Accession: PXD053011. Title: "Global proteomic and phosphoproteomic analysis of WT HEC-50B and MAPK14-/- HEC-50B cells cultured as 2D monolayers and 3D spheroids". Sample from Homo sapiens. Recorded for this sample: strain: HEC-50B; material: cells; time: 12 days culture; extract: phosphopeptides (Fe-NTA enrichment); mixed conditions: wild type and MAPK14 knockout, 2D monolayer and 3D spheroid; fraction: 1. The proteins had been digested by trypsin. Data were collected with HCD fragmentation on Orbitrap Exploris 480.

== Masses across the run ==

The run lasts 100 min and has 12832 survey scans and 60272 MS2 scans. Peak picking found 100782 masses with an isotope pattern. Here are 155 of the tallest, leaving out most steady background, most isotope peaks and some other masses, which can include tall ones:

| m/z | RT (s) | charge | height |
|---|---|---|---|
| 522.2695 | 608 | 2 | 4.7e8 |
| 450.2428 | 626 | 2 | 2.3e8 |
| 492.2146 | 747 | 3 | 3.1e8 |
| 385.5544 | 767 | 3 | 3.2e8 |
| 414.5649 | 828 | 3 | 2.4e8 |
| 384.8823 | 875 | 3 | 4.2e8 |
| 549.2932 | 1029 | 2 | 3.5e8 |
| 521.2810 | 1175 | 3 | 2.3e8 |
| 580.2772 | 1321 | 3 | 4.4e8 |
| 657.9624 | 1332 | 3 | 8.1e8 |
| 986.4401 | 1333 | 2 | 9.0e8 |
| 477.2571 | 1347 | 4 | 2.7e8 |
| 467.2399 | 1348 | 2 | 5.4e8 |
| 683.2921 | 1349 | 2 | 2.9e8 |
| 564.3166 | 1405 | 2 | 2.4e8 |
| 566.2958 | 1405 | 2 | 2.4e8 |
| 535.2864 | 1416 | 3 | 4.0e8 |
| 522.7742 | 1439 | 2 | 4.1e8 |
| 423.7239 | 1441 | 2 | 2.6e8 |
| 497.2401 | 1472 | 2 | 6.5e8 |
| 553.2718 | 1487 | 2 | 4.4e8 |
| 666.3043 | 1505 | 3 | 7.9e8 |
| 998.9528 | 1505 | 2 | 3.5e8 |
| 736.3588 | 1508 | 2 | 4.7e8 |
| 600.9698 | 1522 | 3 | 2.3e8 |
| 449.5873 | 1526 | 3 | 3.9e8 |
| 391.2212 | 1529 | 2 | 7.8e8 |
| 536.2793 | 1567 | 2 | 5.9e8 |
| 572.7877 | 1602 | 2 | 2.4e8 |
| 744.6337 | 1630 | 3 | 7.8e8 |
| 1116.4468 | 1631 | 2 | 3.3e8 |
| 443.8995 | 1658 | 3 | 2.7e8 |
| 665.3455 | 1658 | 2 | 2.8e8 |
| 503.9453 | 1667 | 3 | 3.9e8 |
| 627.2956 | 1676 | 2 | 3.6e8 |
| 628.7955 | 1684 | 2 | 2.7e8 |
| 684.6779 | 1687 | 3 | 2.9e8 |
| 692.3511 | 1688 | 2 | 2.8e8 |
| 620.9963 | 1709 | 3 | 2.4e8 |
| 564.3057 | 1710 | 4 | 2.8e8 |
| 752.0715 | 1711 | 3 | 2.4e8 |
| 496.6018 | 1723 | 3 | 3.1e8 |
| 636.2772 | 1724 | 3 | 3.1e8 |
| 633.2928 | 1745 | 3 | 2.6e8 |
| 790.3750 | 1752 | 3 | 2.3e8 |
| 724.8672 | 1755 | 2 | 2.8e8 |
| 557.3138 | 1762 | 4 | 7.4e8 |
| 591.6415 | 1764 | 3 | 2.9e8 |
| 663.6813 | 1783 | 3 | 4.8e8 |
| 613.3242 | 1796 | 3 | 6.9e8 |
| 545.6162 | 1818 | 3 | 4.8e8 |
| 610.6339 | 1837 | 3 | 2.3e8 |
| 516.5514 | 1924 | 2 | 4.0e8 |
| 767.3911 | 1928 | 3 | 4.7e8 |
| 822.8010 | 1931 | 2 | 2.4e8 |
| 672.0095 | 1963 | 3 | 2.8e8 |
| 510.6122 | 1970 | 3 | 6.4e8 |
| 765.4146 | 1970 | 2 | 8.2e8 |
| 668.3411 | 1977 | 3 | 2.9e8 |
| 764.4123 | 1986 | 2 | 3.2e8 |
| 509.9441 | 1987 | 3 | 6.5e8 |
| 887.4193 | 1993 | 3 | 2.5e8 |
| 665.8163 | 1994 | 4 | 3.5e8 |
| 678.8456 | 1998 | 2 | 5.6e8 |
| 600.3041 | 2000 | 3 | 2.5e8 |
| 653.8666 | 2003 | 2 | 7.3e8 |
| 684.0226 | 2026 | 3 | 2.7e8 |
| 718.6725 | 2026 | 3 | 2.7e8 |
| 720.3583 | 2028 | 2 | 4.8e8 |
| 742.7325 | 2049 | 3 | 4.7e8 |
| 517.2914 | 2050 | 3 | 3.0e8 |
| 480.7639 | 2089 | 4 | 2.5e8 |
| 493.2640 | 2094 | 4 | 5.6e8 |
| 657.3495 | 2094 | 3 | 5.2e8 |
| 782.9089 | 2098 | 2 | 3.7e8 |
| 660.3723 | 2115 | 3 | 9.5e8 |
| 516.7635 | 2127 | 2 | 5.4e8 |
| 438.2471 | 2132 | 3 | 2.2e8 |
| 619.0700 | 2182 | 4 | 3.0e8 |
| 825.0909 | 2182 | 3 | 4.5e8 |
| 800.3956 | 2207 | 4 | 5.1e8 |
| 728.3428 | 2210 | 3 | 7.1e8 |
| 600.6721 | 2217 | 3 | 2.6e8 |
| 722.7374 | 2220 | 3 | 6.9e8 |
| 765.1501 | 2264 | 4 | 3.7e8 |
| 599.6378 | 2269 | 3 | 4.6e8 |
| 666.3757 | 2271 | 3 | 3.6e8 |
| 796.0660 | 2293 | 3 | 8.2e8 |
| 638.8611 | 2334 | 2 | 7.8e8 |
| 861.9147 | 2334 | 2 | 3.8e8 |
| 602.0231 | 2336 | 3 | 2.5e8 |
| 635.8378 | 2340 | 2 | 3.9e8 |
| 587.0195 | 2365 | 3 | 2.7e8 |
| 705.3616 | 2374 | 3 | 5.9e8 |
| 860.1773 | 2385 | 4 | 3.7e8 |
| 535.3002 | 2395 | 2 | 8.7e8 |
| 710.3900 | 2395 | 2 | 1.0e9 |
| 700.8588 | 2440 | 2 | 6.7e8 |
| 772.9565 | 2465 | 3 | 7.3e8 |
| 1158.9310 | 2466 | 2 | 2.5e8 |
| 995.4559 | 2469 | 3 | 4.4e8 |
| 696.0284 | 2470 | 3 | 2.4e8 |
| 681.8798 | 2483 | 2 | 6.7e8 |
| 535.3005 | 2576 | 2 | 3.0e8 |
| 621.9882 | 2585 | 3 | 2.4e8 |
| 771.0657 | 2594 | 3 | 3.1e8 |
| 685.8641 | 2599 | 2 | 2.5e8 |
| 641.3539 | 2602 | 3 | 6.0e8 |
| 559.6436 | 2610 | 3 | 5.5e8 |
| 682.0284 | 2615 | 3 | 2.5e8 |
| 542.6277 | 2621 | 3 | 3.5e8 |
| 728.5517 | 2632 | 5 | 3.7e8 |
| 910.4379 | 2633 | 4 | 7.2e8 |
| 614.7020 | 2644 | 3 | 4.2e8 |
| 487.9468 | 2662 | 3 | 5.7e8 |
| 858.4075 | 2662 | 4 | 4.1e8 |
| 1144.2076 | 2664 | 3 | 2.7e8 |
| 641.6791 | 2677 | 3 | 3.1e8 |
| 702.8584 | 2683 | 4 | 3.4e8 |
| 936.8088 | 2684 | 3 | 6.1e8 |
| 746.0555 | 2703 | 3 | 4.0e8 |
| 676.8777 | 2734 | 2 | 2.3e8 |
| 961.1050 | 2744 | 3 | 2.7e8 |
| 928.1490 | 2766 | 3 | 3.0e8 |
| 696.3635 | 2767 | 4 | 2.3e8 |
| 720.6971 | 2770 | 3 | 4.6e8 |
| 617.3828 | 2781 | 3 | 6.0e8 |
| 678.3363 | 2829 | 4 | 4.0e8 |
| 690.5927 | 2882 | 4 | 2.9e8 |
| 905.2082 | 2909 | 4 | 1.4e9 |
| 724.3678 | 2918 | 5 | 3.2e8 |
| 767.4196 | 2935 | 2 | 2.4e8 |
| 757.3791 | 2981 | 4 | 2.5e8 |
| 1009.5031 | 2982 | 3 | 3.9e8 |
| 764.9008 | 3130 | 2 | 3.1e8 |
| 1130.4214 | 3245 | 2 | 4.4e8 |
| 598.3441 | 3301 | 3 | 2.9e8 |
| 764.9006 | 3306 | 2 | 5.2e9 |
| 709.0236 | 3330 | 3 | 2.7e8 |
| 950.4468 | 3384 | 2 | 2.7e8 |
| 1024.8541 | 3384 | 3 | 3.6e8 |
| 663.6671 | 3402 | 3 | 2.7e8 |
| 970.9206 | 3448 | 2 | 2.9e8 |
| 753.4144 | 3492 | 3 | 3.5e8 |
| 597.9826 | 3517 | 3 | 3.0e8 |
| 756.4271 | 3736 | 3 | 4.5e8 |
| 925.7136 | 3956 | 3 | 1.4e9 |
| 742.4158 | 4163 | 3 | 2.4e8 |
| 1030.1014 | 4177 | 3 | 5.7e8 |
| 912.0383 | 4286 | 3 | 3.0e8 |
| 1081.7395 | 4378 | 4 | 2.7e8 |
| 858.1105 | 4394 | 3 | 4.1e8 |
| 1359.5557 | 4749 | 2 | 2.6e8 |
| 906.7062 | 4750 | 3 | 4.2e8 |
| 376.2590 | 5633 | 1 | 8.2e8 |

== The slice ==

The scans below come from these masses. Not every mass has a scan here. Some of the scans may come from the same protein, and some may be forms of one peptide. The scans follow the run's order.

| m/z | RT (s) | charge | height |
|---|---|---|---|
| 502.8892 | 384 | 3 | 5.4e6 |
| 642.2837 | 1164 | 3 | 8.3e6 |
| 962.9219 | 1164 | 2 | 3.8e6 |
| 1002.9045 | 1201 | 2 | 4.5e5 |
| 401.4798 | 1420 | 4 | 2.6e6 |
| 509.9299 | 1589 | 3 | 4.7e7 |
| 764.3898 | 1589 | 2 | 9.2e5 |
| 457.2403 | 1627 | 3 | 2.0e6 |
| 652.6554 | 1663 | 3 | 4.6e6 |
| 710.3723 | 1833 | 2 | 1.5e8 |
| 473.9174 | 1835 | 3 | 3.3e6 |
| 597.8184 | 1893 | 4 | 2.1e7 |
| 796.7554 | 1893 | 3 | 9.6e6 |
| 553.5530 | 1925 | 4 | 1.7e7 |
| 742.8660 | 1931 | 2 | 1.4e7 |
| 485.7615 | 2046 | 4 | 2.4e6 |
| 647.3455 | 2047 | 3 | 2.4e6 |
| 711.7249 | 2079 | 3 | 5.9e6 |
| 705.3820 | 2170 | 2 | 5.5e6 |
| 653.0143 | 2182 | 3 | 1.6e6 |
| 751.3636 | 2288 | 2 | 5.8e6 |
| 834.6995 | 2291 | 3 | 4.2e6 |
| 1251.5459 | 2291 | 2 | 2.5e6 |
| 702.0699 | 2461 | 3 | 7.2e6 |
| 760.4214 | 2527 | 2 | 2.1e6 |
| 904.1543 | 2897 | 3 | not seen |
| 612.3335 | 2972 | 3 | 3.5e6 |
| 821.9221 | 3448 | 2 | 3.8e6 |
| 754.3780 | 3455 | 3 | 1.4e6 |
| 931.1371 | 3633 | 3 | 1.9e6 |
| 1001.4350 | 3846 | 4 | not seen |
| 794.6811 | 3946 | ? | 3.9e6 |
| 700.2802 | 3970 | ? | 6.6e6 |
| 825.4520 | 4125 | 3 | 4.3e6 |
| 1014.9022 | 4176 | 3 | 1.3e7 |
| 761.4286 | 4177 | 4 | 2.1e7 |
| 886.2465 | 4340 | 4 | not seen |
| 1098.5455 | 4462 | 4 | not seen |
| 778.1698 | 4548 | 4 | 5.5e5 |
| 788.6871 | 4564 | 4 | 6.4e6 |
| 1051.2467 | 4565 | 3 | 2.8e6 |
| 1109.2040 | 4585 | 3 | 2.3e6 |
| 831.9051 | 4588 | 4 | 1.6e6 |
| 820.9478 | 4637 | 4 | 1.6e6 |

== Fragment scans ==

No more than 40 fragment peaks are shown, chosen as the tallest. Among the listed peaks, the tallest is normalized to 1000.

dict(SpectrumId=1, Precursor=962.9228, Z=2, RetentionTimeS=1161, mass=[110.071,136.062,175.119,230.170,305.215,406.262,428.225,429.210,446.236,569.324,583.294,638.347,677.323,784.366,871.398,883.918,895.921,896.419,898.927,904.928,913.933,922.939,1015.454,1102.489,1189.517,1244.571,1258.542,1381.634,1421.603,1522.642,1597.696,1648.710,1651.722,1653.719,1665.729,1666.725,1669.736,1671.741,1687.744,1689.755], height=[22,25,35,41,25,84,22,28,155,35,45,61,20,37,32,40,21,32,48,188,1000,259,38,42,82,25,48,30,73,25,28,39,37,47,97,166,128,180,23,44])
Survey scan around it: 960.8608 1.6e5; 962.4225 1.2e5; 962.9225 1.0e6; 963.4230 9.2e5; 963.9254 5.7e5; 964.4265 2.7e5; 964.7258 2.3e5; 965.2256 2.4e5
Best candidate: (tmtpro)-TYS(ph)SSGSSGGSHPSSR
Confidence: confident, 98%
Also possible: none found
Annotation:
175.119	y1+
446.236	y4+
583.294	y5+
784.366	y8+
871.398	y9+
1015.454	y11+
1102.489	y12+
1189.517	y13+
406.262	b1+
569.324	b2+
428.225	y4-H2O+
429.210	y4-NH3+
1258.542	y14-H3PO4+
1421.603	y15-H3PO4+
638.347	b3-H3PO4+
1244.571	b11-H3PO4+
1381.634	b12-H3PO4+
913.933	prec-H3PO4++
110.071	imm H
305.215	tag ion

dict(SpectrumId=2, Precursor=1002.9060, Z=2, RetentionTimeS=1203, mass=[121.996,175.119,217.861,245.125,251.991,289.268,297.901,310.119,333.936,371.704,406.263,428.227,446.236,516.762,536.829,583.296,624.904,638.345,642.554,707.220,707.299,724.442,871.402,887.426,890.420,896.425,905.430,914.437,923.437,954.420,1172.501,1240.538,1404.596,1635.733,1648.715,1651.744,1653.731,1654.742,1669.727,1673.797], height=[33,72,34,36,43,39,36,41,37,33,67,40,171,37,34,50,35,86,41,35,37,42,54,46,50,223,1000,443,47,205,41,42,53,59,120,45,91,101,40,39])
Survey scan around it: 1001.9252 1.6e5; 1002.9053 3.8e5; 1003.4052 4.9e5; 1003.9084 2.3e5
Best candidate: (tmtpro)-TYS(ph)S(ph)SGSSGGSHPSSR
Confidence: doubtful, 25%
Also possible: (tmtpro)-TYS(ph)SSGS(ph)SGGSHPSSR, doubtful, 25%; (tmtpro)-TYS(ph)SS(ph)GSSGGSHPSSR, doubtful, 20%; (tmtpro)-TYSS(ph)SGS(ph)SGGSHPSSR, doubtful, 5%
Annotation under the best match:
175.119	y1+
446.236	y4+
583.296	y5+
871.402	y9+
406.263	b1+
245.125	y2-NH3+
428.227	y4-H2O+
638.345	b3-H3PO4+

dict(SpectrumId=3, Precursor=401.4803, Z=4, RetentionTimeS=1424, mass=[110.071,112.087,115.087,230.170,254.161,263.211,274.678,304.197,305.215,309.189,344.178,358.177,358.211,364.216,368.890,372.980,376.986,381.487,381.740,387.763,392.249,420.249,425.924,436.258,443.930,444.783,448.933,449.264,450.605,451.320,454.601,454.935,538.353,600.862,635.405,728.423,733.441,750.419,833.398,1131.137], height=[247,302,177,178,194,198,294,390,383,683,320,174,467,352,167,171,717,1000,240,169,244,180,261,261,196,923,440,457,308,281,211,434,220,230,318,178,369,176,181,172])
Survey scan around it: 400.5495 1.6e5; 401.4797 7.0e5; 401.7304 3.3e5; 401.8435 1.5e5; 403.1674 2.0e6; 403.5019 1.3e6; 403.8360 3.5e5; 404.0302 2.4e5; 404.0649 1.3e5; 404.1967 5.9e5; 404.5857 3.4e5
Best candidate: (tmtpro)-SRS(ph)PRPSK(tmtpro)
Confidence: confident, 99%
Also possible: none found
Annotation:
451.320	y1+
538.353	y2+
635.405	y3+
444.783	y5++
392.249	b1+
274.678	b2++
358.177	b3++
309.189	b3-H3PO4++
376.986	prec-H3PO4++++
112.087	imm R-NH3
305.215	tag ion

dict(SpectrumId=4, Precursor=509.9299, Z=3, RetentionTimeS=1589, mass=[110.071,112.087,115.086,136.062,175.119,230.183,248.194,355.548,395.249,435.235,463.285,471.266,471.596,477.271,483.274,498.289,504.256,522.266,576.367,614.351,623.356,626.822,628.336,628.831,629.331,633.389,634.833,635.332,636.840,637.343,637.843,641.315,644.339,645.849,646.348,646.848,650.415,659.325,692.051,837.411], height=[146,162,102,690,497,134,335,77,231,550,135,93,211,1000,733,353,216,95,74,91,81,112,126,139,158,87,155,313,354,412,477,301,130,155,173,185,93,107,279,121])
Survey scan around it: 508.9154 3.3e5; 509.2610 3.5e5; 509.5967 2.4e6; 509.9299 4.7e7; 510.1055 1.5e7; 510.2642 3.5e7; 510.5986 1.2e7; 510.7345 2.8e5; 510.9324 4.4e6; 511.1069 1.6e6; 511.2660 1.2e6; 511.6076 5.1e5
Best candidate: (tmtpro)-GTLGRHS(ph)PYR
Confidence: confident, 99%
Also possible: none found
Annotation:
175.119	y1+
435.235	y3+
463.285	b2+
576.367	b3+
633.389	b4+
395.249	b5++
641.315	y5-H3PO4+
498.289	b7-H3PO4++
477.271	prec-H3PO4+++
504.256	prec-NH3+++
110.071	imm H
112.087	imm R-NH3

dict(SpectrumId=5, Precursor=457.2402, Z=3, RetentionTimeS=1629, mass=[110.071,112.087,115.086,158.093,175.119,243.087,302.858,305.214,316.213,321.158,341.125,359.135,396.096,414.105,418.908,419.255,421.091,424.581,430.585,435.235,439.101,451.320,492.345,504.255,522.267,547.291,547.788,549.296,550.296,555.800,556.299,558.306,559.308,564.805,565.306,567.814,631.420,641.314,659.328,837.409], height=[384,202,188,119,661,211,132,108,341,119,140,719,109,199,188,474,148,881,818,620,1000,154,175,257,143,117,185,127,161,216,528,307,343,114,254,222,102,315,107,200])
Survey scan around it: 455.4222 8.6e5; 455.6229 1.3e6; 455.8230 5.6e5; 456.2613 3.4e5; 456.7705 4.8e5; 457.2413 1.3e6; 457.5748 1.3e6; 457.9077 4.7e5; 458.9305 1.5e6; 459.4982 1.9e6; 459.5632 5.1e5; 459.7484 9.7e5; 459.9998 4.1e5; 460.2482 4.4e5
Relative to scan 4, this peptide measures about 158.07 Da lighter. Shared peaks include that scan's y1+ and y3+. Moved by the same mass, divided by the ion's charge: that scan's b5++ to 316.213 (b3++ here).
Best candidate: (tmtpro)-LGRHS(ph)PYR
Confidence: confident, 98%
Also possible: none found
Annotation:
175.119	y1+
435.235	y3+
631.420	b3+
316.213	b3++
158.093	y1-NH3+
321.158	y2-NH3+
504.255	y4-H3PO4+
641.314	y5-H3PO4+
419.255	b5-H3PO4++
424.581	prec-H3PO4+++
110.071	imm H
112.087	imm R-NH3
305.214	tag ion

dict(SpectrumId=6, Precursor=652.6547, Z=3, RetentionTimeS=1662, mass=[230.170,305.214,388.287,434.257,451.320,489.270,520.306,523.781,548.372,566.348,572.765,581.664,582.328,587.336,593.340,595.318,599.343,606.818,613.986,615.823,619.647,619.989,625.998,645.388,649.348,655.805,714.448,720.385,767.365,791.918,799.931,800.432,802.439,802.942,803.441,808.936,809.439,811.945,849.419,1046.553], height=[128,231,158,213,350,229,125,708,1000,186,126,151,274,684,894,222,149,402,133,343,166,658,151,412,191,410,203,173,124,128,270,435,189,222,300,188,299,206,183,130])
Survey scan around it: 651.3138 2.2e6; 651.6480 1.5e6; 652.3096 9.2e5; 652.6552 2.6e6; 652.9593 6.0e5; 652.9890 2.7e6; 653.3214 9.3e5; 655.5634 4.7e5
Best candidate: (tmtpro)-ETGQTRS(ph)PS(ph)PK(tmtpro)
Confidence: confident, 98%
Also possible: none found
Annotation:
451.320	y1+
548.372	y2+
434.257	b1+
720.385	b4+
489.270	b6++
572.765	b7++
714.448	y4-H3PO4+
1046.553	b7-H3PO4+
523.781	b7-H3PO4++
655.805	b9-H3PO4++
619.989	prec-H3PO4+++
305.214	tag ion

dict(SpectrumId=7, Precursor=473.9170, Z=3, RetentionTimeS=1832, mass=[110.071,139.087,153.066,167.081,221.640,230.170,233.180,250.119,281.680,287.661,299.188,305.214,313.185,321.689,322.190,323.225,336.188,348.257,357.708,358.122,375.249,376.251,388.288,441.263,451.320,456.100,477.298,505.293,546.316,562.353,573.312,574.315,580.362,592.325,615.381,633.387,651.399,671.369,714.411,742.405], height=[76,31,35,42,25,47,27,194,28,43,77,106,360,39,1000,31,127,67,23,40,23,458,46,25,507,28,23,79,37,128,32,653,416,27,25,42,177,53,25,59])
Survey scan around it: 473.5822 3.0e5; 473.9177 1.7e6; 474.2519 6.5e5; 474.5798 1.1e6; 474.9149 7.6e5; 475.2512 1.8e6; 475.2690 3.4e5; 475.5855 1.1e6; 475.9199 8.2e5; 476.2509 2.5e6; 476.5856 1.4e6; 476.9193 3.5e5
Best candidate: (tmtpro)-AES(ph)PAEK(tmtpro)
Confidence: confident, 99%
Also possible: none found
Annotation:
451.320	y1+
580.362	y2+
651.399	y3+
376.251	b1+
505.293	b2+
562.353	y2-H2O+
281.680	y2-H2O++
633.387	y3-H2O+
574.315	b3-H3PO4+
671.369	b4-H3PO4+
742.405	b5-H3PO4+
348.257	a1+
477.298	a2+
441.263	prec-H3PO4+++
305.214	tag ion

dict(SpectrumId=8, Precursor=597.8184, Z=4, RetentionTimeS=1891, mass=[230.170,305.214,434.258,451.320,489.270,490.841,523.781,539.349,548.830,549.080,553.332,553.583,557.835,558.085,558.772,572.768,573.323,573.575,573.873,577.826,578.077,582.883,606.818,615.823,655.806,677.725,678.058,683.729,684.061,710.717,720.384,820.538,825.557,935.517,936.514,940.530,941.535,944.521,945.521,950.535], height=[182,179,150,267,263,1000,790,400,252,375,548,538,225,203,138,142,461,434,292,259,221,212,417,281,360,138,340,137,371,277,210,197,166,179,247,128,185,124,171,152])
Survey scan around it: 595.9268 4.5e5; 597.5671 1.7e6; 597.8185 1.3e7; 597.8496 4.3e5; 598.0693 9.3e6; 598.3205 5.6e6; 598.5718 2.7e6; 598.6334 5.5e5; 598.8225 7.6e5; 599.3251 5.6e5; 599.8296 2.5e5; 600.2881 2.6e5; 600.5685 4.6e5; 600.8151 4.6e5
Compared with scan 6, this peptide measures about 432.30 Da heavier. Shared peaks include that scan's b1+, b4+, b6++, b7++ and y1+.
Best candidate: (tmtpro)-ETGQTRS(ph)PS(ph)PK(tmtpro)K(tmtpro)
Confidence: confident, 98%
Also possible: none found
Annotation:
451.320	y1+
490.841	y3++
434.258	b1+
720.384	b4+
489.270	b6++
572.768	b7++
573.873	y5-H3PO4++
523.781	b7-H3PO4++
655.806	b9-H3PO4++
573.323	prec-H3PO4++++
305.214	tag ion
573.575	prec-H3PO4++++ isotope

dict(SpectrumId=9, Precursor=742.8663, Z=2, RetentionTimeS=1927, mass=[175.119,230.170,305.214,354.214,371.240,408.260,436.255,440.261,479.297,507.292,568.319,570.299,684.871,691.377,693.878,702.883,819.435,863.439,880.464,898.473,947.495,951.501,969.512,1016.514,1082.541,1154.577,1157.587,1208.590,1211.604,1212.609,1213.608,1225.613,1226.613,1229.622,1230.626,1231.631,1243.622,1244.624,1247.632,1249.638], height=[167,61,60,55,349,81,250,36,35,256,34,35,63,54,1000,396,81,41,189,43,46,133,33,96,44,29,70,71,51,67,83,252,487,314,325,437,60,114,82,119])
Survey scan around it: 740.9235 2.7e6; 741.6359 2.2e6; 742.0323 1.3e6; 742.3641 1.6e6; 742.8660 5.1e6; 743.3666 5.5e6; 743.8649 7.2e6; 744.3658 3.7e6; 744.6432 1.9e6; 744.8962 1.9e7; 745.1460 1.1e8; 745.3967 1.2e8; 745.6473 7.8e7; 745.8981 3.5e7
Best candidate: (tmtpro)-MAPSQQS(ph)PVR
Confidence: confident, 99%
Also possible: none found
Annotation:
175.119	y1+
371.240	y3+
436.255	b1+
507.292	b2+
691.377	b4+
819.435	b5+
947.495	b6+
354.214	y3-NH3+
440.261	y4-H3PO4+
568.319	y5-H3PO4+
880.464	y8-H3PO4+
951.501	y9-H3PO4+
1016.514	b7-H3PO4+
408.260	a1+
479.297	a2+
693.878	prec-H3PO4++
305.214	tag ion

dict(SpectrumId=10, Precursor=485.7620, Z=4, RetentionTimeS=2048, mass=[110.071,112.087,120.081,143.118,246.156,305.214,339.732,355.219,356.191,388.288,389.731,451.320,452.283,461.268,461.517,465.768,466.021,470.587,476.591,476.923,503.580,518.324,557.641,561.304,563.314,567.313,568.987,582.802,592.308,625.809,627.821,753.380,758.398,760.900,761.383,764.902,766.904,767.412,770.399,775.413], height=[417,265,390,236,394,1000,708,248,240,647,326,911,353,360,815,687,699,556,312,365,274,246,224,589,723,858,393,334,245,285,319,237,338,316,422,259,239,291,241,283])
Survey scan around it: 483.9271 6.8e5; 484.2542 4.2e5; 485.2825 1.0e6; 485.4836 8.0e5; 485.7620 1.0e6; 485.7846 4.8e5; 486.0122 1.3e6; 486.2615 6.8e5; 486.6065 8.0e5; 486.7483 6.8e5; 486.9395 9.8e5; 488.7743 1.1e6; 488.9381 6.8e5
Best candidate: (tmtpro)-FTRS(ph)QEEARK(tmtpro)
Confidence: confident, 98%
Also possible: none found
Annotation:
451.320	y1+
339.732	y3++
452.283	b1+
355.219	b3++
567.313	y7-H3PO4++
389.731	b4-H3PO4++
582.802	b7-H3PO4++
461.268	prec-H3PO4++++
112.087	imm R-NH3
120.081	imm F
305.214	tag ion

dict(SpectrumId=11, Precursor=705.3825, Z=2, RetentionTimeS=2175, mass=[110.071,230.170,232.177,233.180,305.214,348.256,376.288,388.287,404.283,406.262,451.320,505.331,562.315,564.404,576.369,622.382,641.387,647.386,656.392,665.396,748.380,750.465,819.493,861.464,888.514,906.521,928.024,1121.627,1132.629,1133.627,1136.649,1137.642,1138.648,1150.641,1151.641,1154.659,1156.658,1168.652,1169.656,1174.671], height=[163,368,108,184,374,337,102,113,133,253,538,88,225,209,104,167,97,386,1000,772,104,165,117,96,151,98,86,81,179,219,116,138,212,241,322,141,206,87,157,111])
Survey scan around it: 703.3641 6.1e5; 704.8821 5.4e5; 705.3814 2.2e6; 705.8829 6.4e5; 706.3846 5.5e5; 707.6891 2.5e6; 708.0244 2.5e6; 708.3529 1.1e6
Best candidate: (tmtpro)-TSS(ph)GEIK(tmtpro)
Confidence: leaning, 75%
Also possible: (tmtpro)-TS(ph)SGEIK(tmtpro), doubtful, 20%
Annotation under the best match:
451.320	y1+
564.404	y2+
750.465	y4+
406.262	b1+
819.493	y5-H3PO4+
906.521	y6-H3PO4+
562.315	b3-H3PO4+
748.380	b5-H3PO4+
861.464	b6-H3PO4+
656.392	prec-H3PO4++
305.214	tag ion

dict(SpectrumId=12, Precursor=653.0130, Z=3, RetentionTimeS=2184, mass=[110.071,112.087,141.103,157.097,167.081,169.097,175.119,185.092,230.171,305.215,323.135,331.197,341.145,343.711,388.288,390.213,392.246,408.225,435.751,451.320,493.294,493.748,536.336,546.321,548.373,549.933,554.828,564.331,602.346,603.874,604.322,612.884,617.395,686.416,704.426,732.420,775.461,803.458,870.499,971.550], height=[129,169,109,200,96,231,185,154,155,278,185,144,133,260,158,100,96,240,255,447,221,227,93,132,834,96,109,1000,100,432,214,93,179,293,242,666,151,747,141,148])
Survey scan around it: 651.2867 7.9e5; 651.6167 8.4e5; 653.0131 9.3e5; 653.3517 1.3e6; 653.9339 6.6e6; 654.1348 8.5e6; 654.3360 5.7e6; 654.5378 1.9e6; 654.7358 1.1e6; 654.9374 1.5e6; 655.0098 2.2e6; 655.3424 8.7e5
Best candidate: (tmtpro)-STAPAAPAPSSS(ph)PK(tmtpro)
Confidence: fairly confident, 90%
Also possible: (tmtpro)-STAPAAPAPSS(ph)SPK(tmtpro), doubtful, 5%
Annotation under the best match:
451.320	y1+
548.373	y2+
493.748	y6++
392.246	b1+
493.294	b2+
564.331	b3+
732.420	b5+
803.458	b6+
971.550	b8+
617.395	y3-H3PO4+
704.426	y4-H3PO4+
546.321	b3-H2O+
536.336	a3+
775.461	a6+
141.103	int(AP-CO)
157.097	int(PS-CO)
167.081	int(PS-H2O)
169.097	int(AP)
185.092	int(PS)
408.225	int(PAAPA)
305.215	tag ion

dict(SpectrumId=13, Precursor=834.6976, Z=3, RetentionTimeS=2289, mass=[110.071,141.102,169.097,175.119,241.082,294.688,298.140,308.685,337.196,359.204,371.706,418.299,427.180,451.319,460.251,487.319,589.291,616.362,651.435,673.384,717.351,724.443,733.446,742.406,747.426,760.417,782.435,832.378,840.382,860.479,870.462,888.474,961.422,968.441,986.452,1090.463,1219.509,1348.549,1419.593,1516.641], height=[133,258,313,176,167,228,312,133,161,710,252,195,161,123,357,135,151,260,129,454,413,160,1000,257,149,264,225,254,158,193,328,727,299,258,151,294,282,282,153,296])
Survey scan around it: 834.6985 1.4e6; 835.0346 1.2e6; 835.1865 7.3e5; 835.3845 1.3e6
Best candidate: (tmtpro)-LS(ph)EGSQPAEEEEDQETPSR
Confidence: confident, 99%
Also possible: none found
Annotation:
175.119	y1+
359.204	y3+
460.251	y4+
589.291	y5+
717.351	y6+
832.378	y7+
961.422	y8+
1090.463	y9+
1219.509	y10+
1348.549	y11+
1419.593	y12+
1516.641	y13+
418.299	b1+
986.452	b6+
487.319	b2-H3PO4+
616.362	b3-H3PO4+
673.384	b4-H3PO4+
760.417	b5-H3PO4+
840.382	b5-H2O+
888.474	b6-H3PO4+
968.441	b6-H2O+
141.102	int(PA-CO)
169.097	int(PA)
298.140	int(PAE)
427.180	int(PAEE)

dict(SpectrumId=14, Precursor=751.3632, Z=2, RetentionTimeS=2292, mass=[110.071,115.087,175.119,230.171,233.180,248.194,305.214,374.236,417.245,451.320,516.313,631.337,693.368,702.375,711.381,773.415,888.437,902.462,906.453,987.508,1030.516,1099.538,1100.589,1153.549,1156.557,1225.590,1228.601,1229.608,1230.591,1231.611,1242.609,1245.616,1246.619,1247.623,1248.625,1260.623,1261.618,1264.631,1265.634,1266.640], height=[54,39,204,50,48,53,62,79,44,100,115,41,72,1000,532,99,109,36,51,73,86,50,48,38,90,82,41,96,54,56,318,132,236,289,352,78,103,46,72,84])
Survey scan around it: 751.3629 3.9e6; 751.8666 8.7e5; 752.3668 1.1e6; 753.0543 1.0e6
Best candidate: (tmtpro)-S(ph)QEQEVLER
Confidence: confident, 99%
Also possible: none found
Annotation:
175.119	y1+
417.245	y3+
516.313	y4+
773.415	y6+
902.462	y7+
1030.516	y8+
631.337	b3-H3PO4+
888.437	b5-H3PO4+
987.508	b6-H3PO4+
1100.589	b7-H3PO4+
702.375	prec-H3PO4++
305.214	tag ion

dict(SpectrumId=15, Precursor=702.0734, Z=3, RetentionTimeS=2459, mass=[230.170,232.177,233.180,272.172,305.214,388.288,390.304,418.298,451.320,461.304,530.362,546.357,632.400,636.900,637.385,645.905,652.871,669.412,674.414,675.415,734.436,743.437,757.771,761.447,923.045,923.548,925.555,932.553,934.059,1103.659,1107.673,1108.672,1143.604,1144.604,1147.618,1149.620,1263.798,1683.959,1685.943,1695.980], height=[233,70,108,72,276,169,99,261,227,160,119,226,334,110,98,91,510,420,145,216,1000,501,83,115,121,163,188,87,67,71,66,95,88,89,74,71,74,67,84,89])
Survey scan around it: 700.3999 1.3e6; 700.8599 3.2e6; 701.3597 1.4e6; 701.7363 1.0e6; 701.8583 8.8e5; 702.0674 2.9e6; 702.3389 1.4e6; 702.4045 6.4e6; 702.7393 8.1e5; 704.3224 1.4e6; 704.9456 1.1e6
Best candidate: (tmtpro)-LQQS(ph)PK(tmtpro)PGEK(tmtpro)
Confidence: confident, 99%
Also possible: none found
Annotation:
451.320	y1+
637.385	y3+
734.436	y4+
1263.798	y6+
632.400	y6++
418.298	b1+
546.357	b2+
674.414	b3+
743.437	b4-H3PO4+
636.900	b6-H3PO4++
390.304	a1+
669.412	prec-H3PO4+++
530.362	int(PK(tmtpro))
305.214	tag ion

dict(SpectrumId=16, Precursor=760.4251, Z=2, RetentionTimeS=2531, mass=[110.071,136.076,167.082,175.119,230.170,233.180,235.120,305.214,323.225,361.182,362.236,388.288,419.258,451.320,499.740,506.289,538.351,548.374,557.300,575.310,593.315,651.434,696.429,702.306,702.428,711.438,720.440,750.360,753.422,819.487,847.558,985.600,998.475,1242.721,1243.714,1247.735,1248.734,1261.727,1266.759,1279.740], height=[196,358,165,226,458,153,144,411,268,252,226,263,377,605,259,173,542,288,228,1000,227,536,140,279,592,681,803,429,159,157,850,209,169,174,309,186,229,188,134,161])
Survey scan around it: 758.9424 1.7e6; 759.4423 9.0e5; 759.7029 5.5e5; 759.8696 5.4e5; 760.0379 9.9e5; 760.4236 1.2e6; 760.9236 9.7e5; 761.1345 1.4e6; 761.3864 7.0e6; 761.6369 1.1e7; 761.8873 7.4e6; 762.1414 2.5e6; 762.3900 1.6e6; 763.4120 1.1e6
Best candidate: (tmtpro)-NSS(ph)PVLSK(tmtpro)
Confidence: confident, 99%
Also possible: none found
Annotation:
451.320	y1+
538.351	y2+
651.434	y3+
847.558	y5+
419.258	b1+
506.289	b2+
575.310	b3-H3PO4+
711.438	prec-H3PO4++
305.214	tag ion

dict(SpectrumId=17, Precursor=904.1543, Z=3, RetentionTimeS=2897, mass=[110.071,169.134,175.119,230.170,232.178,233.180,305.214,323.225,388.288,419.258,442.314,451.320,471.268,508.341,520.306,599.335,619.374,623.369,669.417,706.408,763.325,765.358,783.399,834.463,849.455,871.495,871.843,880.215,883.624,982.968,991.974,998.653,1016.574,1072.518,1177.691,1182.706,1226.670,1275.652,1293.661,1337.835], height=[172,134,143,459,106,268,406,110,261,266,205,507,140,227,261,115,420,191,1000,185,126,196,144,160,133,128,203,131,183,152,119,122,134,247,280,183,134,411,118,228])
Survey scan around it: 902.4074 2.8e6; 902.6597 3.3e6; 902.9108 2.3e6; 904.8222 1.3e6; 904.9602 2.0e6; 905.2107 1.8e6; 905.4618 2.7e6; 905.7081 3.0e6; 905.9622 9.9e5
Best candidate: (tmtpro)-NTVSQS(ph)ISGDPEIDK(tmtpro)K(tmtpro)
Confidence: fairly confident, 85%
Also possible: (tmtpro)-NTVSQSIS(ph)GDPEIDK(tmtpro)K(tmtpro), doubtful, 15%
Annotation under the best match:
451.320	y1+
883.624	y2+
442.314	y2++
998.653	y3+
1337.835	y6+
669.417	y6++
419.258	b1+
520.306	b2+
619.374	b3+
706.408	b4+
834.463	b5+
1016.574	b7-H3PO4+
1275.652	b10-H3PO4+
871.495	prec-H3PO4+++
305.214	tag ion

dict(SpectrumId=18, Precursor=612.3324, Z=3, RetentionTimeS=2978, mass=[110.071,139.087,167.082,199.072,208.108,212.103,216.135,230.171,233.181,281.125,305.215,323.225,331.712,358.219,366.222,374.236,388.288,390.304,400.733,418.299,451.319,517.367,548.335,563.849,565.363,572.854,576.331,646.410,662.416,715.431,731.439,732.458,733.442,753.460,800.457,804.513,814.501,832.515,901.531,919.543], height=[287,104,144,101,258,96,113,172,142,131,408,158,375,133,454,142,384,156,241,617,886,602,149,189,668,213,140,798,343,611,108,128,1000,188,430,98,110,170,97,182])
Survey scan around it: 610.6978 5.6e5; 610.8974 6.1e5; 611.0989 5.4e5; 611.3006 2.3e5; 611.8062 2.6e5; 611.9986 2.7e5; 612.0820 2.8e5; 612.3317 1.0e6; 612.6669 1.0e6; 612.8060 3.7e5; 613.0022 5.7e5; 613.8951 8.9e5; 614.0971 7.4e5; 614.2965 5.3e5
Best candidate: (tmtpro)-LVESVSSS(ph)PNK(tmtpro)
Confidence: fairly confident, 90%
Also possible: none found
Annotation:
451.319	y1+
565.363	y2+
662.416	y3+
331.712	y3++
418.299	b1+
517.367	b2+
646.410	b3+
733.442	b4+
832.515	b5+
919.543	b6+
548.335	y2-NH3+
731.439	y4-H3PO4+
366.222	y4-H3PO4++
715.431	b4-H2O+
814.501	b5-H2O+
901.531	b6-H2O+
390.304	a1+
804.513	a5+
212.103	int(PN)
305.215	tag ion

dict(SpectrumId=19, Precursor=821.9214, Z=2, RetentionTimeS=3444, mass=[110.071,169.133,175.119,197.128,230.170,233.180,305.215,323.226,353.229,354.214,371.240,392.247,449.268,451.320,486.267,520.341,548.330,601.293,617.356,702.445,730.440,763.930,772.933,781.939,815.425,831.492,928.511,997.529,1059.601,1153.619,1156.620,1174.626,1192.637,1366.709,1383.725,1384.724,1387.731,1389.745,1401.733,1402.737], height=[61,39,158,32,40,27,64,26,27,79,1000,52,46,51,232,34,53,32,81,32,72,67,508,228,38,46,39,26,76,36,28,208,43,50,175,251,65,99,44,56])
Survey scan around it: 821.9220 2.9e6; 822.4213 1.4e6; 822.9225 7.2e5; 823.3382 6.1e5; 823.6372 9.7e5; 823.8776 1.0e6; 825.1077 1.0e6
Best candidate: (tmtpro)-SGVS(ph)ITIDDPVR
Confidence: confident, 99%
Also possible: none found
Annotation:
175.119	y1+
371.240	y3+
486.267	y4+
601.293	y5+
815.425	y7+
928.511	y8+
392.247	b1+
449.268	b2+
353.229	y3-H2O+
354.214	y3-NH3+
997.529	y9-H3PO4+
1153.619	y11-H3PO4+
617.356	b4-H3PO4+
730.440	b5-H3PO4+
831.492	b6-H3PO4+
1059.601	b8-H3PO4+
1174.626	b9-H3PO4+
520.341	a3+
772.933	prec-H3PO4++
169.133	int(PV-CO)
197.128	int(PV)
305.215	tag ion

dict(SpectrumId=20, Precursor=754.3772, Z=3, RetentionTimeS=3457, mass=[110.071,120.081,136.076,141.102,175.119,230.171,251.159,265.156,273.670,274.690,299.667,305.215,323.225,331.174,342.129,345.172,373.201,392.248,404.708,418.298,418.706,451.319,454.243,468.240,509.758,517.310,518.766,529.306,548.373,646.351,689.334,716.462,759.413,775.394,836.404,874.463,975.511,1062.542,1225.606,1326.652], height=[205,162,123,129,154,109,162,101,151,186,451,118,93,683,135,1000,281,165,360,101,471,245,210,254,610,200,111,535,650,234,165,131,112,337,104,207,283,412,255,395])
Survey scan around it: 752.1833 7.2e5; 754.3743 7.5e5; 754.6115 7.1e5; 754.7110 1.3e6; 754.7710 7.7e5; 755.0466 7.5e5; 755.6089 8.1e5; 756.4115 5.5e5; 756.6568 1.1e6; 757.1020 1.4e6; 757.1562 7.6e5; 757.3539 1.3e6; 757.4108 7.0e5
Best candidate: (tmtpro)-SHC(cam)FVTYSTVEEAVATR
Confidence: confident, 99%
Also possible: none found
Annotation:
175.119	y1+
517.310	y5+
646.351	y6+
775.394	y7+
874.463	y8+
975.511	y9+
1062.542	y10+
1225.606	y11+
1326.652	y12+
392.248	b1+
529.306	b2+
265.156	b2++
689.334	b3+
345.172	b3++
836.404	b4+
418.706	b4++
468.240	b5++
518.766	b6++
509.758	b6-H2O++
110.071	imm H
120.081	imm F
136.076	imm Y
305.215	tag ion

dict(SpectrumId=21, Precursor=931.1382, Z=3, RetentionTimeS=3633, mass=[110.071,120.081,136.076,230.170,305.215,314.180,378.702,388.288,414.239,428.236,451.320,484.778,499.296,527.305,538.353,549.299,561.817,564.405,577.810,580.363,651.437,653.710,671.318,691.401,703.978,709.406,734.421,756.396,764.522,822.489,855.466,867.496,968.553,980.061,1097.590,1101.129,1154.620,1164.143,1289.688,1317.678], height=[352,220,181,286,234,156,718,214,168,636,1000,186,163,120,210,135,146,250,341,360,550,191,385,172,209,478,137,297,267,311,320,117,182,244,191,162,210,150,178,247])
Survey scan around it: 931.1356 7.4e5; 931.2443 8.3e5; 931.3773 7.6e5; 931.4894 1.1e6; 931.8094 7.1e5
Best candidate: (tmtpro)-GHQEVLEGYPSSET(ph)ELSLK(tmtpro)
Confidence: doubtful, 35%
Also possible: (tmtpro)-GHQEVLEGYPSS(ph)ETELSLK(tmtpro), doubtful, 35%; (tmtpro)-GHQEVLEGYPS(ph)SETELSLK(tmtpro), doubtful, 30%
Annotation under the best match:
451.320	y1+
564.405	y2+
651.437	y3+
764.522	y4+
499.296	b2+
314.180	b3++
756.396	b4+
378.702	b4++
855.466	b5+
428.236	b5++
968.553	b6+
484.778	b6++
1097.590	b7+
549.299	b7++
1154.620	b8+
577.810	b8++
1317.678	b9+
1289.688	a9+
110.071	imm H
136.076	imm Y
305.215	tag ion

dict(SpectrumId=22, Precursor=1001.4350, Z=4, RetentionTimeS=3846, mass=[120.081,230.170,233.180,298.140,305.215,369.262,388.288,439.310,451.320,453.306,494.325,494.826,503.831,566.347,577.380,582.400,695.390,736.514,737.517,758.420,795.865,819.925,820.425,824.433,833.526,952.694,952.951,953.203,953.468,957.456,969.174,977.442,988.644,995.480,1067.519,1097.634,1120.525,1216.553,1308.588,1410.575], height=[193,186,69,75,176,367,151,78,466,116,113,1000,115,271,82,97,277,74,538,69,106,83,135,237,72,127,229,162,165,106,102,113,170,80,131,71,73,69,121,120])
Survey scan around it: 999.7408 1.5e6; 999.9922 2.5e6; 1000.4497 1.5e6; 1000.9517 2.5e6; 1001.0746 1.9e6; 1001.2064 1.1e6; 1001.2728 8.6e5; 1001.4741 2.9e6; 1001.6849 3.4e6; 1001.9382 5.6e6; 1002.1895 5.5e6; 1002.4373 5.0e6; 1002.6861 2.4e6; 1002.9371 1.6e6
Best candidate: unassigned

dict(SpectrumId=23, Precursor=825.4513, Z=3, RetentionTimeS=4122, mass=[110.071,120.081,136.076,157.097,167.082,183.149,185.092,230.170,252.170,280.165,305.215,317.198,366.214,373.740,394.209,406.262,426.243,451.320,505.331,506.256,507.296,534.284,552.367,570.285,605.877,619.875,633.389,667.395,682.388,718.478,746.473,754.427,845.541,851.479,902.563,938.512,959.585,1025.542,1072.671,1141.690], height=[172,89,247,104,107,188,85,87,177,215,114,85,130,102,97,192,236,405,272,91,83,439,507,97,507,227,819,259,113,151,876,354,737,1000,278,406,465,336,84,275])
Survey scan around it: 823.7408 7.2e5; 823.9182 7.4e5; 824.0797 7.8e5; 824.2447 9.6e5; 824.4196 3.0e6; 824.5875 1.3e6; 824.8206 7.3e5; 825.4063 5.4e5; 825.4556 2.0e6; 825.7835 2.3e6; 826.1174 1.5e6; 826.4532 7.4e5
Best candidate: (tmtpro)-TVQLVGGLS(ph)PLSSPSDTK(tmtpro)
Confidence: confident, 99%
Also possible: none found
Annotation:
451.320	y1+
552.367	y2+
667.395	y3+
754.427	y4+
851.479	y5+
426.243	y5++
938.512	y6+
1025.542	y7+
406.262	b1+
505.331	b2+
633.389	b3+
746.473	b4+
845.541	b5+
902.563	b6+
959.585	b7+
1072.671	b8+
1141.690	b9-H3PO4+
718.478	a4+
157.097	int(VG)
167.082	int(SP-H2O)
185.092	int(SP)
305.215	tag ion

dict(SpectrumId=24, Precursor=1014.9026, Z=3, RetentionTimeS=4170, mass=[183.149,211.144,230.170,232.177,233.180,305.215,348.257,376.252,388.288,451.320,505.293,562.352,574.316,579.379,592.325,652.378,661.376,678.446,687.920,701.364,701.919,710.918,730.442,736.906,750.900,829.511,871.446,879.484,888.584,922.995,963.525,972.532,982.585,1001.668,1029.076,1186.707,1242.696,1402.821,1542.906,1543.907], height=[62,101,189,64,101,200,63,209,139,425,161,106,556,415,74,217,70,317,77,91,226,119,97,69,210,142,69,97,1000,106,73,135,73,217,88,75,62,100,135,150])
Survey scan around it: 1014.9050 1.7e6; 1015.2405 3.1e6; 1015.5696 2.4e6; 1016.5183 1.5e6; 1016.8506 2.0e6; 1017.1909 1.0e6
Compared with scan 7, the neutral mass is about 1622.96 Da heavier. The peaks in common include scan 7's b1+, b2+ and y1+.
Best candidate: (tmtpro)-AES(ph)PAEK(tmtpro)VPEESVLPLVQK(tmtpro)
Confidence: confident, 99%
Also possible: none found
Annotation:
451.320	y1+
579.379	y2+
678.446	y3+
888.584	y5+
1001.668	y6+
1542.906	y11+
376.252	b1+
505.293	b2+
701.364	b7++
750.900	b8++
562.352	y2-NH3+
574.316	b3-H3PO4+
871.446	b6-H3PO4+
652.378	b7-H3PO4++
1402.821	b8-H3PO4+
701.919	b8-H3PO4++
879.484	b11-H3PO4++
922.995	b12-H3PO4++
972.532	b13-H3PO4++
1029.076	b14-H3PO4++
348.257	a1+
183.149	int(LP-CO)
211.144	int(LP)
730.442	int(PAEK(tmtpro))
829.511	int(PAEK(tmtpro)V)
305.215	tag ion
1543.907	y11+ isotope

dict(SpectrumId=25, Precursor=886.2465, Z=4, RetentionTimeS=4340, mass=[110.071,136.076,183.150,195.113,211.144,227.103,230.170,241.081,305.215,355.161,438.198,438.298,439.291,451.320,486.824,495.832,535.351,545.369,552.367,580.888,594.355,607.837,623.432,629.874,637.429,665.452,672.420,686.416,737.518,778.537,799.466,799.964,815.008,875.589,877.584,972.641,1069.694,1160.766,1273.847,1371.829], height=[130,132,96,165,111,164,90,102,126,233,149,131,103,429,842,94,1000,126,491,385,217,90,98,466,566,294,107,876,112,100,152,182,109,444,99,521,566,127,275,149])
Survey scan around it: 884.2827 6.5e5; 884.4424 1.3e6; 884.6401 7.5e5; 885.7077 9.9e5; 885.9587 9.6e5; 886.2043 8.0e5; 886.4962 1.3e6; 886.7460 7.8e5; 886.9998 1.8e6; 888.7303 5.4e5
Best candidate: (tmtpro)-K(tmtpro)AS(ph)LVALPEQTASEEETPPPLLTK(tmtpro)
Confidence: confident, 99%
Also possible: none found
Annotation:
451.320	y1+
552.367	y2+
665.452	y3+
778.537	y4+
875.589	y5+
438.298	y5++
972.641	y6+
486.824	y6++
1069.694	y7+
535.351	y7++
737.518	b1+
594.355	b5++
629.874	b6++
1371.829	b7+
686.416	b7++
799.466	b9++
439.291	b3-H3PO4++
495.832	b4-H3PO4++
545.369	b5-H3PO4++
1160.766	b6-H3PO4+
580.888	b6-H3PO4++
1273.847	b7-H3PO4+
637.429	b7-H3PO4++
183.150	int(LP-CO)
195.113	int(PP)
211.144	int(LP)
227.103	int(PE)
355.161	int(PEQ)
305.215	tag ion
799.964	b9++ isotope

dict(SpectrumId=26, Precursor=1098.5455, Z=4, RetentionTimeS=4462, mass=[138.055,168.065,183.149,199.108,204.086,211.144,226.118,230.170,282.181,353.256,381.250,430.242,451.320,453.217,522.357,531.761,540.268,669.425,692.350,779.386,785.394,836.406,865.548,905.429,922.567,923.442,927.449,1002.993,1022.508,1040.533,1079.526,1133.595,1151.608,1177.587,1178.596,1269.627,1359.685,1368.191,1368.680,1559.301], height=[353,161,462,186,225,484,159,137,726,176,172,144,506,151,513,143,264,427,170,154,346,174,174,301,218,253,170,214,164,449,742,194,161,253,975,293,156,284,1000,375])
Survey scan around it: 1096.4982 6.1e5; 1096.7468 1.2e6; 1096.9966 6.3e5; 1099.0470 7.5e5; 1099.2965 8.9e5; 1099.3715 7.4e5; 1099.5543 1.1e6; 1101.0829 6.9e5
Best candidate: (tmtpro)-ENSGSGSVGVPIAVPTPS(ph)PPSVFPGHPVQFYSMNRPASR
Confidence: doubtful, 20%
Also possible: (tmtpro)-ENSGSGSVGVPIAVPT(ph)PSPPSVFPGHPVQFYSMNRPASR, doubtful, 15%; (tmtpro)-ENSGSGSVGVPIAVPTPSPPSVFPGHPVQFYS(ph)MNRPASR, doubtful, 10%; (tmtpro)-ENSGSGSVGVPIAVPTPSPPSVFPGHPVQFY(ph)SMNRPASR, doubtful, 5%
Annotation under the best match:
430.242	y4+
692.350	b4+
779.386	b5+
836.406	b6+
923.442	b7+
1022.508	b8+
1079.526	b9+
1178.596	b10+
1177.587	y21-NH3++
1368.191	y25-H3PO4++
905.429	b7-H2O+
282.181	int(PIA)
381.250	int(VPIA)

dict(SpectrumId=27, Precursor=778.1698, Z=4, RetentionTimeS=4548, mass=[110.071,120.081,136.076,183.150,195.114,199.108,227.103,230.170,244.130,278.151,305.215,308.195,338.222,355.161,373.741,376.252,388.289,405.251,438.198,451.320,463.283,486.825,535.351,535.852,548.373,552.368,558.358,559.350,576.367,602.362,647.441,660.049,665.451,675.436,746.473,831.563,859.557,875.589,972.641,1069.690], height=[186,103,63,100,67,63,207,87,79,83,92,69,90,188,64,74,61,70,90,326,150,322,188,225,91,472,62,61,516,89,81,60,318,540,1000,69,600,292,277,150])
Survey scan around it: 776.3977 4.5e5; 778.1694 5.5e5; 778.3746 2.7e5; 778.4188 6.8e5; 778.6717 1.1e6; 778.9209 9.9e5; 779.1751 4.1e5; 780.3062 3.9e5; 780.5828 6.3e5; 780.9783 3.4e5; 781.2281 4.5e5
Best candidate: (tmtpro)-ASLVALPEQTASEEET(ph)PPPLLTK(tmtpro)
Confidence: tentative, 40%
Also possible: (tmtpro)-ASLVALPEQTAS(ph)EEETPPPLLTK(tmtpro), doubtful, 35%; (tmtpro)-ASLVALPEQT(ph)ASEEETPPPLLTK(tmtpro), doubtful, 25%
Annotation under the best match:
451.320	y1+
552.368	y2+
665.451	y3+
875.589	y5+
972.641	y6+
486.825	y6++
1069.690	y7+
535.351	y7++
376.252	b1+
463.283	b2+
576.367	b3+
675.436	b4+
746.473	b5+
859.557	b6+
647.441	y3-H2O+
558.358	b3-H2O+
548.373	a3+
831.563	a6+
195.114	int(PP)
199.108	int(PE-CO)
227.103	int(PE)
308.195	int(PPL)
355.161	int(PEQ)
405.251	int(PPPL)
305.215	tag ion
535.852	y7++ isotope

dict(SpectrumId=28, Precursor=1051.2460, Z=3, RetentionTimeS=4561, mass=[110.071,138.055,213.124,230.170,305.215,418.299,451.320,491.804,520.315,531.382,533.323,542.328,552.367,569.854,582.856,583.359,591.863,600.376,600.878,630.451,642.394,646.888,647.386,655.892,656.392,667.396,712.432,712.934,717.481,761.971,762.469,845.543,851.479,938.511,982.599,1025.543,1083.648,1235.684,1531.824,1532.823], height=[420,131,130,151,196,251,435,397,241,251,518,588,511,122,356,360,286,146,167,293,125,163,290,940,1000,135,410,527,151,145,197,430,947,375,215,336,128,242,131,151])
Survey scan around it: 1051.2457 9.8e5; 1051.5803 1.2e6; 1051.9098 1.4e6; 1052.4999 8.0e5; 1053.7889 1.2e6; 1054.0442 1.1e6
Compared with scan 23, the neutral mass is about 677.38 Da heavier. Recurring here: that scan's y1+, y2+, y3+, y5+, y6+ and y7+. Shifted by that mass: scan 23's b1+ to 1083.648 (b7+ here).
Best candidate: (tmtpro)-LLVSQHTVQLVGGLS(ph)PLSSPSDTK(tmtpro)
Confidence: confident, 99%
Also possible: none found
Annotation:
451.320	y1+
552.367	y2+
667.396	y3+
851.479	y5+
938.511	y6+
1025.543	y7+
1235.684	y9+
418.299	b1+
531.382	b2+
630.451	b3+
717.481	b4+
845.543	b5+
982.599	b6+
491.804	b6++
1083.648	b7+
542.328	b7++
591.863	b8++
655.892	b9++
712.432	b10++
761.971	b11++
1531.824	y13-H3PO4+
533.323	b7-H2O++
582.856	b8-H2O++
646.888	b9-H2O++
110.071	imm H
305.215	tag ion
583.359	b8-H2O++ isotope
656.392	b9++ isotope
712.934	b10++ isotope
762.469	b11++ isotope
1532.823	y13-H3PO4+ isotope

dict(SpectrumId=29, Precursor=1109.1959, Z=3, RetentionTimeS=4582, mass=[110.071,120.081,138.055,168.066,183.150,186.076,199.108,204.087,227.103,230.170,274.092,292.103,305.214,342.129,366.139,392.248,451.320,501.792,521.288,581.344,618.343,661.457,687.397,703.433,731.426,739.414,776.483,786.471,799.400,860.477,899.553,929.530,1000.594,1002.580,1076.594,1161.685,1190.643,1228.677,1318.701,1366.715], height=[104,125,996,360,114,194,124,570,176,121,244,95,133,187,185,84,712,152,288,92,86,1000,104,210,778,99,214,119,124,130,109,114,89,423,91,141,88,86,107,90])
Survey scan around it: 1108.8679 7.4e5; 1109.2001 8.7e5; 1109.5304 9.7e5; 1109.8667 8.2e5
Best candidate: (tmtpro)-SEPLPTFNQFS(ph)PISS(ph)PEPEDPIK(tmtpro) isolated at M+1
Confidence: tentative, 55%
Also possible: (tmtpro)-SEPLPTFNQFS(ph)PIS(ph)SPEPEDPIK(tmtpro) isolated at M+1, doubtful, 15%; (tmtpro)-SEPLPTFNQFSPIS(ph)S(ph)PEPEDPIK(tmtpro) isolated at M+1, doubtful, 15%
Annotation under the best match:
451.320	y1+
661.457	y3+
776.483	y4+
1002.580	y6+
501.792	y6++
1228.677	y8+
392.248	b1+
521.288	b2+
618.343	b3+
731.426	b4+
929.530	b6+
1076.594	b7+
1190.643	b8+
1318.701	b9+
703.433	a4+
199.108	int(PT)
227.103	int(EP)
342.129	int(PED)
120.081	imm F
305.214	tag ion

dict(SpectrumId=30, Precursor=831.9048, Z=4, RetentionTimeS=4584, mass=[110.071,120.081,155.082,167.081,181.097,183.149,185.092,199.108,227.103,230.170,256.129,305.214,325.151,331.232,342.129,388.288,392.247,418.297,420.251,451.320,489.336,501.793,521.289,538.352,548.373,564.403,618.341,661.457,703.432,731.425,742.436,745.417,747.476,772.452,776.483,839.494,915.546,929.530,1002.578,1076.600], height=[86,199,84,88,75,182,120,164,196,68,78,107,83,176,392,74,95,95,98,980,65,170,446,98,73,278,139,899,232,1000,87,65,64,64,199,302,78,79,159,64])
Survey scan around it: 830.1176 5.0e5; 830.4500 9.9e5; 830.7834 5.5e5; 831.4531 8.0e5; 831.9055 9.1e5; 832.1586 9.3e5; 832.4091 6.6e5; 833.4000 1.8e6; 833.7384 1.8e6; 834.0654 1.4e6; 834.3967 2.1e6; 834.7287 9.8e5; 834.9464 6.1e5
Best candidate: (tmtpro)-SEPLPTFNQFS(ph)PISS(ph)PEPEDPIK(tmtpro)
Confidence: leaning, 65%
Also possible: (tmtpro)-SEPLPTFNQFS(ph)PIS(ph)SPEPEDPIK(tmtpro), doubtful, 15%; (tmtpro)-SEPLPTFNQFSPIS(ph)S(ph)PEPEDPIK(tmtpro), doubtful, 15%
Annotation under the best match:
451.320	y1+
564.403	y2+
661.457	y3+
331.232	y3++
776.483	y4+
1002.578	y6+
501.793	y6++
392.247	b1+
521.289	b2+
618.341	b3+
731.425	b4+
929.530	b6+
1076.600	b7+
703.432	a4+
181.097	int(PT-H2O)
199.108	int(PT)
227.103	int(EP)
342.129	int(PED)
120.081	imm F
305.214	tag ion

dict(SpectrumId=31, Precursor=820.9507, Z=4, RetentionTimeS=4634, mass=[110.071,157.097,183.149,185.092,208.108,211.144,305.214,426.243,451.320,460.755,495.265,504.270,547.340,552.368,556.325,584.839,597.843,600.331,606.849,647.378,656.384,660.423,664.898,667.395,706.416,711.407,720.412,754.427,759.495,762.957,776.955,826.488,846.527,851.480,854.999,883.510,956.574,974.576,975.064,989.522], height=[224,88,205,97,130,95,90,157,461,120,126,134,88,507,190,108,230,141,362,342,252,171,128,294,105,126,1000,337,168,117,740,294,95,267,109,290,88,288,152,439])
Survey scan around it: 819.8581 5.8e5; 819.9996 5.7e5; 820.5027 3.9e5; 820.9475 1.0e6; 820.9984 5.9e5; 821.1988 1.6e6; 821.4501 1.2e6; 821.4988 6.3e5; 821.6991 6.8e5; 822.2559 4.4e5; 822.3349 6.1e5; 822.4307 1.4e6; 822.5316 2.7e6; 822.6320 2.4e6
Against scan 28, the neutral mass is about 129.06 Da heavier. Recurring here: scan 28's y1+, y2+, y3+ and y5+. Moved by the same mass, divided by the ion's charge: scan 28's b3+ to 759.495 (b4+ here), b4+ to 846.527 (b5+ here), b6++ to 556.325 (b7++ here), b7++ to 606.849 (b8++ here), b8++ to 656.384 (b9++ here).
Best candidate: (tmtpro)-ELLVSQHTVQLVGGLSPLSS(ph)PSDTK(tmtpro)
Confidence: fairly confident, 95%
Also possible: none found
Annotation:
451.320	y1+
552.368	y2+
667.395	y3+
754.427	y4+
851.480	y5+
426.243	y5++
547.340	b2+
660.423	b3+
759.495	b4+
846.527	b5+
974.576	b6+
556.325	b7++
606.849	b8++
656.384	b9++
720.412	b10++
776.955	b11++
826.488	b12++
854.999	b13++
883.510	b14++
460.755	y6-H3PO4++
504.270	y7-H3PO4++
956.574	b6-H2O+
597.843	b8-H2O++
647.378	b9-H2O++
711.407	b10-H2O++
157.097	int(VG)
183.149	int(PL-CO)
185.092	int(SP)
211.144	int(PL)
110.071	imm H
305.214	tag ion

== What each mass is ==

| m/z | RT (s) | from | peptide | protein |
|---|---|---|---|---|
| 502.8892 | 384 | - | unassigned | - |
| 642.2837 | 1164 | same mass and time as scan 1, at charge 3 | (tmtpro)-TYS(ph)SSGSSGGSHPSSR | ABI2 |
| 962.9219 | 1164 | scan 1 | (tmtpro)-TYS(ph)SSGSSGGSHPSSR | ABI2 |
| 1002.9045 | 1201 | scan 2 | (tmtpro)-TYS(ph)S(ph)SGSSGGSHPSSR (only a guess) | ABI2, if the peptide is right |
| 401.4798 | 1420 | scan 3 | (tmtpro)-SRS(ph)PRPSK(tmtpro) | CWC25 |
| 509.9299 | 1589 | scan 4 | (tmtpro)-GTLGRHS(ph)PYR | ABI2 |
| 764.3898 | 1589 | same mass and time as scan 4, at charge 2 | (tmtpro)-GTLGRHS(ph)PYR | ABI2 |
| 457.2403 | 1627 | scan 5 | (tmtpro)-LGRHS(ph)PYR | ABI2 |
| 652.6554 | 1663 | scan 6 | (tmtpro)-ETGQTRS(ph)PS(ph)PK(tmtpro) | CWC25 |
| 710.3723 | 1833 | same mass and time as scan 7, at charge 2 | (tmtpro)-AES(ph)PAEK(tmtpro) | ACIN1 |
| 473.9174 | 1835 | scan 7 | (tmtpro)-AES(ph)PAEK(tmtpro) | ACIN1 |
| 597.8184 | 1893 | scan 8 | (tmtpro)-ETGQTRS(ph)PS(ph)PK(tmtpro)K(tmtpro) | CWC25 |
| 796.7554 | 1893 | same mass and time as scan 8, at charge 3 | (tmtpro)-ETGQTRS(ph)PS(ph)PK(tmtpro)K(tmtpro) | CWC25 |
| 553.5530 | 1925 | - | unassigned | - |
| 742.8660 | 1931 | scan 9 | (tmtpro)-MAPSQQS(ph)PVR | ABI2 |
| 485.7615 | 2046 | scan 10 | (tmtpro)-FTRS(ph)QEEARK(tmtpro) | ACIN1 |
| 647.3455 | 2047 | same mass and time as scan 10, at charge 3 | (tmtpro)-FTRS(ph)QEEARK(tmtpro) | ACIN1 |
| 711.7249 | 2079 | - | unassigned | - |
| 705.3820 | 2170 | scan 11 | (tmtpro)-TSS(ph)GEIK(tmtpro) (site uncertain) | ZNF592 (or a close relative) |
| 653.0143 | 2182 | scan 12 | (tmtpro)-STAPAAPAPSSS(ph)PK(tmtpro) (site uncertain) | ZNF592 |
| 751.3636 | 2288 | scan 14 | (tmtpro)-S(ph)QEQEVLER | ACIN1 |
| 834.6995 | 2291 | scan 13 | (tmtpro)-LS(ph)EGSQPAEEEEDQETPSR | ACIN1 |
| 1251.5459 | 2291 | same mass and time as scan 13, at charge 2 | (tmtpro)-LS(ph)EGSQPAEEEEDQETPSR | ACIN1 |
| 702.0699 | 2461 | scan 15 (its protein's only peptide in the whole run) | (tmtpro)-LQQS(ph)PK(tmtpro)PGEK(tmtpro) | TRAF3IP1 (rests on one peptide) |
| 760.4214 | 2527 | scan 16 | (tmtpro)-NSS(ph)PVLSK(tmtpro) | CWC25 |
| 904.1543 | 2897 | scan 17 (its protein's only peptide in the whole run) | (tmtpro)-NTVSQS(ph)ISGDPEIDK(tmtpro)K(tmtpro) (site uncertain) | EIF2A (rests on one peptide) |
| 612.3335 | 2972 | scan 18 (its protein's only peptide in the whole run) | (tmtpro)-LVESVSSS(ph)PNK(tmtpro) | PPA2 (rests on one peptide) |
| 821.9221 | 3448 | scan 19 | (tmtpro)-SGVS(ph)ITIDDPVR | ACIN1 |
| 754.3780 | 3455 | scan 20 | (tmtpro)-SHC(cam)FVTYSTVEEAVATR | ACIN1 |
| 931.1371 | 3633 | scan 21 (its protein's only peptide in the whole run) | (tmtpro)-GHQEVLEGYPSSET(ph)ELSLK(tmtpro) (site uncertain) | ANKRD50 (rests on one peptide) |
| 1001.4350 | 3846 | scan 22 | unassigned | - |
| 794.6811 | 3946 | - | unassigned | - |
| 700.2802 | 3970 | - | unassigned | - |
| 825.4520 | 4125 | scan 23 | (tmtpro)-TVQLVGGLS(ph)PLSSPSDTK(tmtpro) | ACIN1 |
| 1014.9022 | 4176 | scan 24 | (tmtpro)-AES(ph)PAEK(tmtpro)VPEESVLPLVQK(tmtpro) | ACIN1 |
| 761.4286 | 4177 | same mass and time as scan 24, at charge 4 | (tmtpro)-AES(ph)PAEK(tmtpro)VPEESVLPLVQK(tmtpro) | ACIN1 |
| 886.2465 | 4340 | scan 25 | (tmtpro)-K(tmtpro)AS(ph)LVALPEQTASEEETPPPLLTK(tmtpro) | ACIN1 |
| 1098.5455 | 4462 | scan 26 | (tmtpro)-ENSGSGSVGVPIAVPTPS(ph)PPSVFPGHPVQFYSMNRPASR (only a guess) | a variant or close relative of ABI2, if the peptide is right |
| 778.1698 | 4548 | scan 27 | (tmtpro)-ASLVALPEQTASEEET(ph)PPPLLTK(tmtpro) (site uncertain) | ACIN1 |
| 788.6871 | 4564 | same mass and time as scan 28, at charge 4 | (tmtpro)-LLVSQHTVQLVGGLS(ph)PLSSPSDTK(tmtpro) | ACIN1 |
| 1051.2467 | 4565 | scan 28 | (tmtpro)-LLVSQHTVQLVGGLS(ph)PLSSPSDTK(tmtpro) | ACIN1 |
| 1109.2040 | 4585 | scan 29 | (tmtpro)-SEPLPTFNQFS(ph)PISS(ph)PEPEDPIK(tmtpro) isolated at M+1 (site uncertain) | ZNF592 |
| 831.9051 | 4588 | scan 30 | (tmtpro)-SEPLPTFNQFS(ph)PISS(ph)PEPEDPIK(tmtpro) (site uncertain) | ZNF592 |
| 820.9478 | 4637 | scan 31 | (tmtpro)-ELLVSQHTVQLVGGLSPLSS(ph)PSDTK(tmtpro) | ACIN1 |

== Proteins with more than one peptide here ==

- Scans 1, 4, 5 and 9: 4 peptides of Abl interactor 2 (ABI2, Q9NYB9). These scans cover residues 190-199, 221-230 and 240-255 of its 513 residues. Scans 2 and 26 may belong here too.
- Scans 3, 6, 8 and 16: 4 peptides of Pre-mRNA-splicing factor CWC25 homolog (CWC25, Q9NXE8). These scans cover residues 216-223, 293-300 and 310-321 of its 425 residues.
- Scans 7, 10, 13, 14, 19, 20, 23, 24, 25, 27, 28 and 31: 12 peptides of Apoptotic chromatin condensation inducer in the nucleus (ACIN1, Q9UKV3). These scans cover residues 239-257, 328-336, 340-349, 398-421, 463-506, 987-998 and 1050-1066 of its 1341 residues.
- Scans 11, 12, 29 and 30: 3 peptides of Zinc finger protein 592 (ZNF592, Q92610). These scans cover residues 132-154, 382-388 and 669-682 of its 1267 residues. 1 of the peptides could also come from a close relative.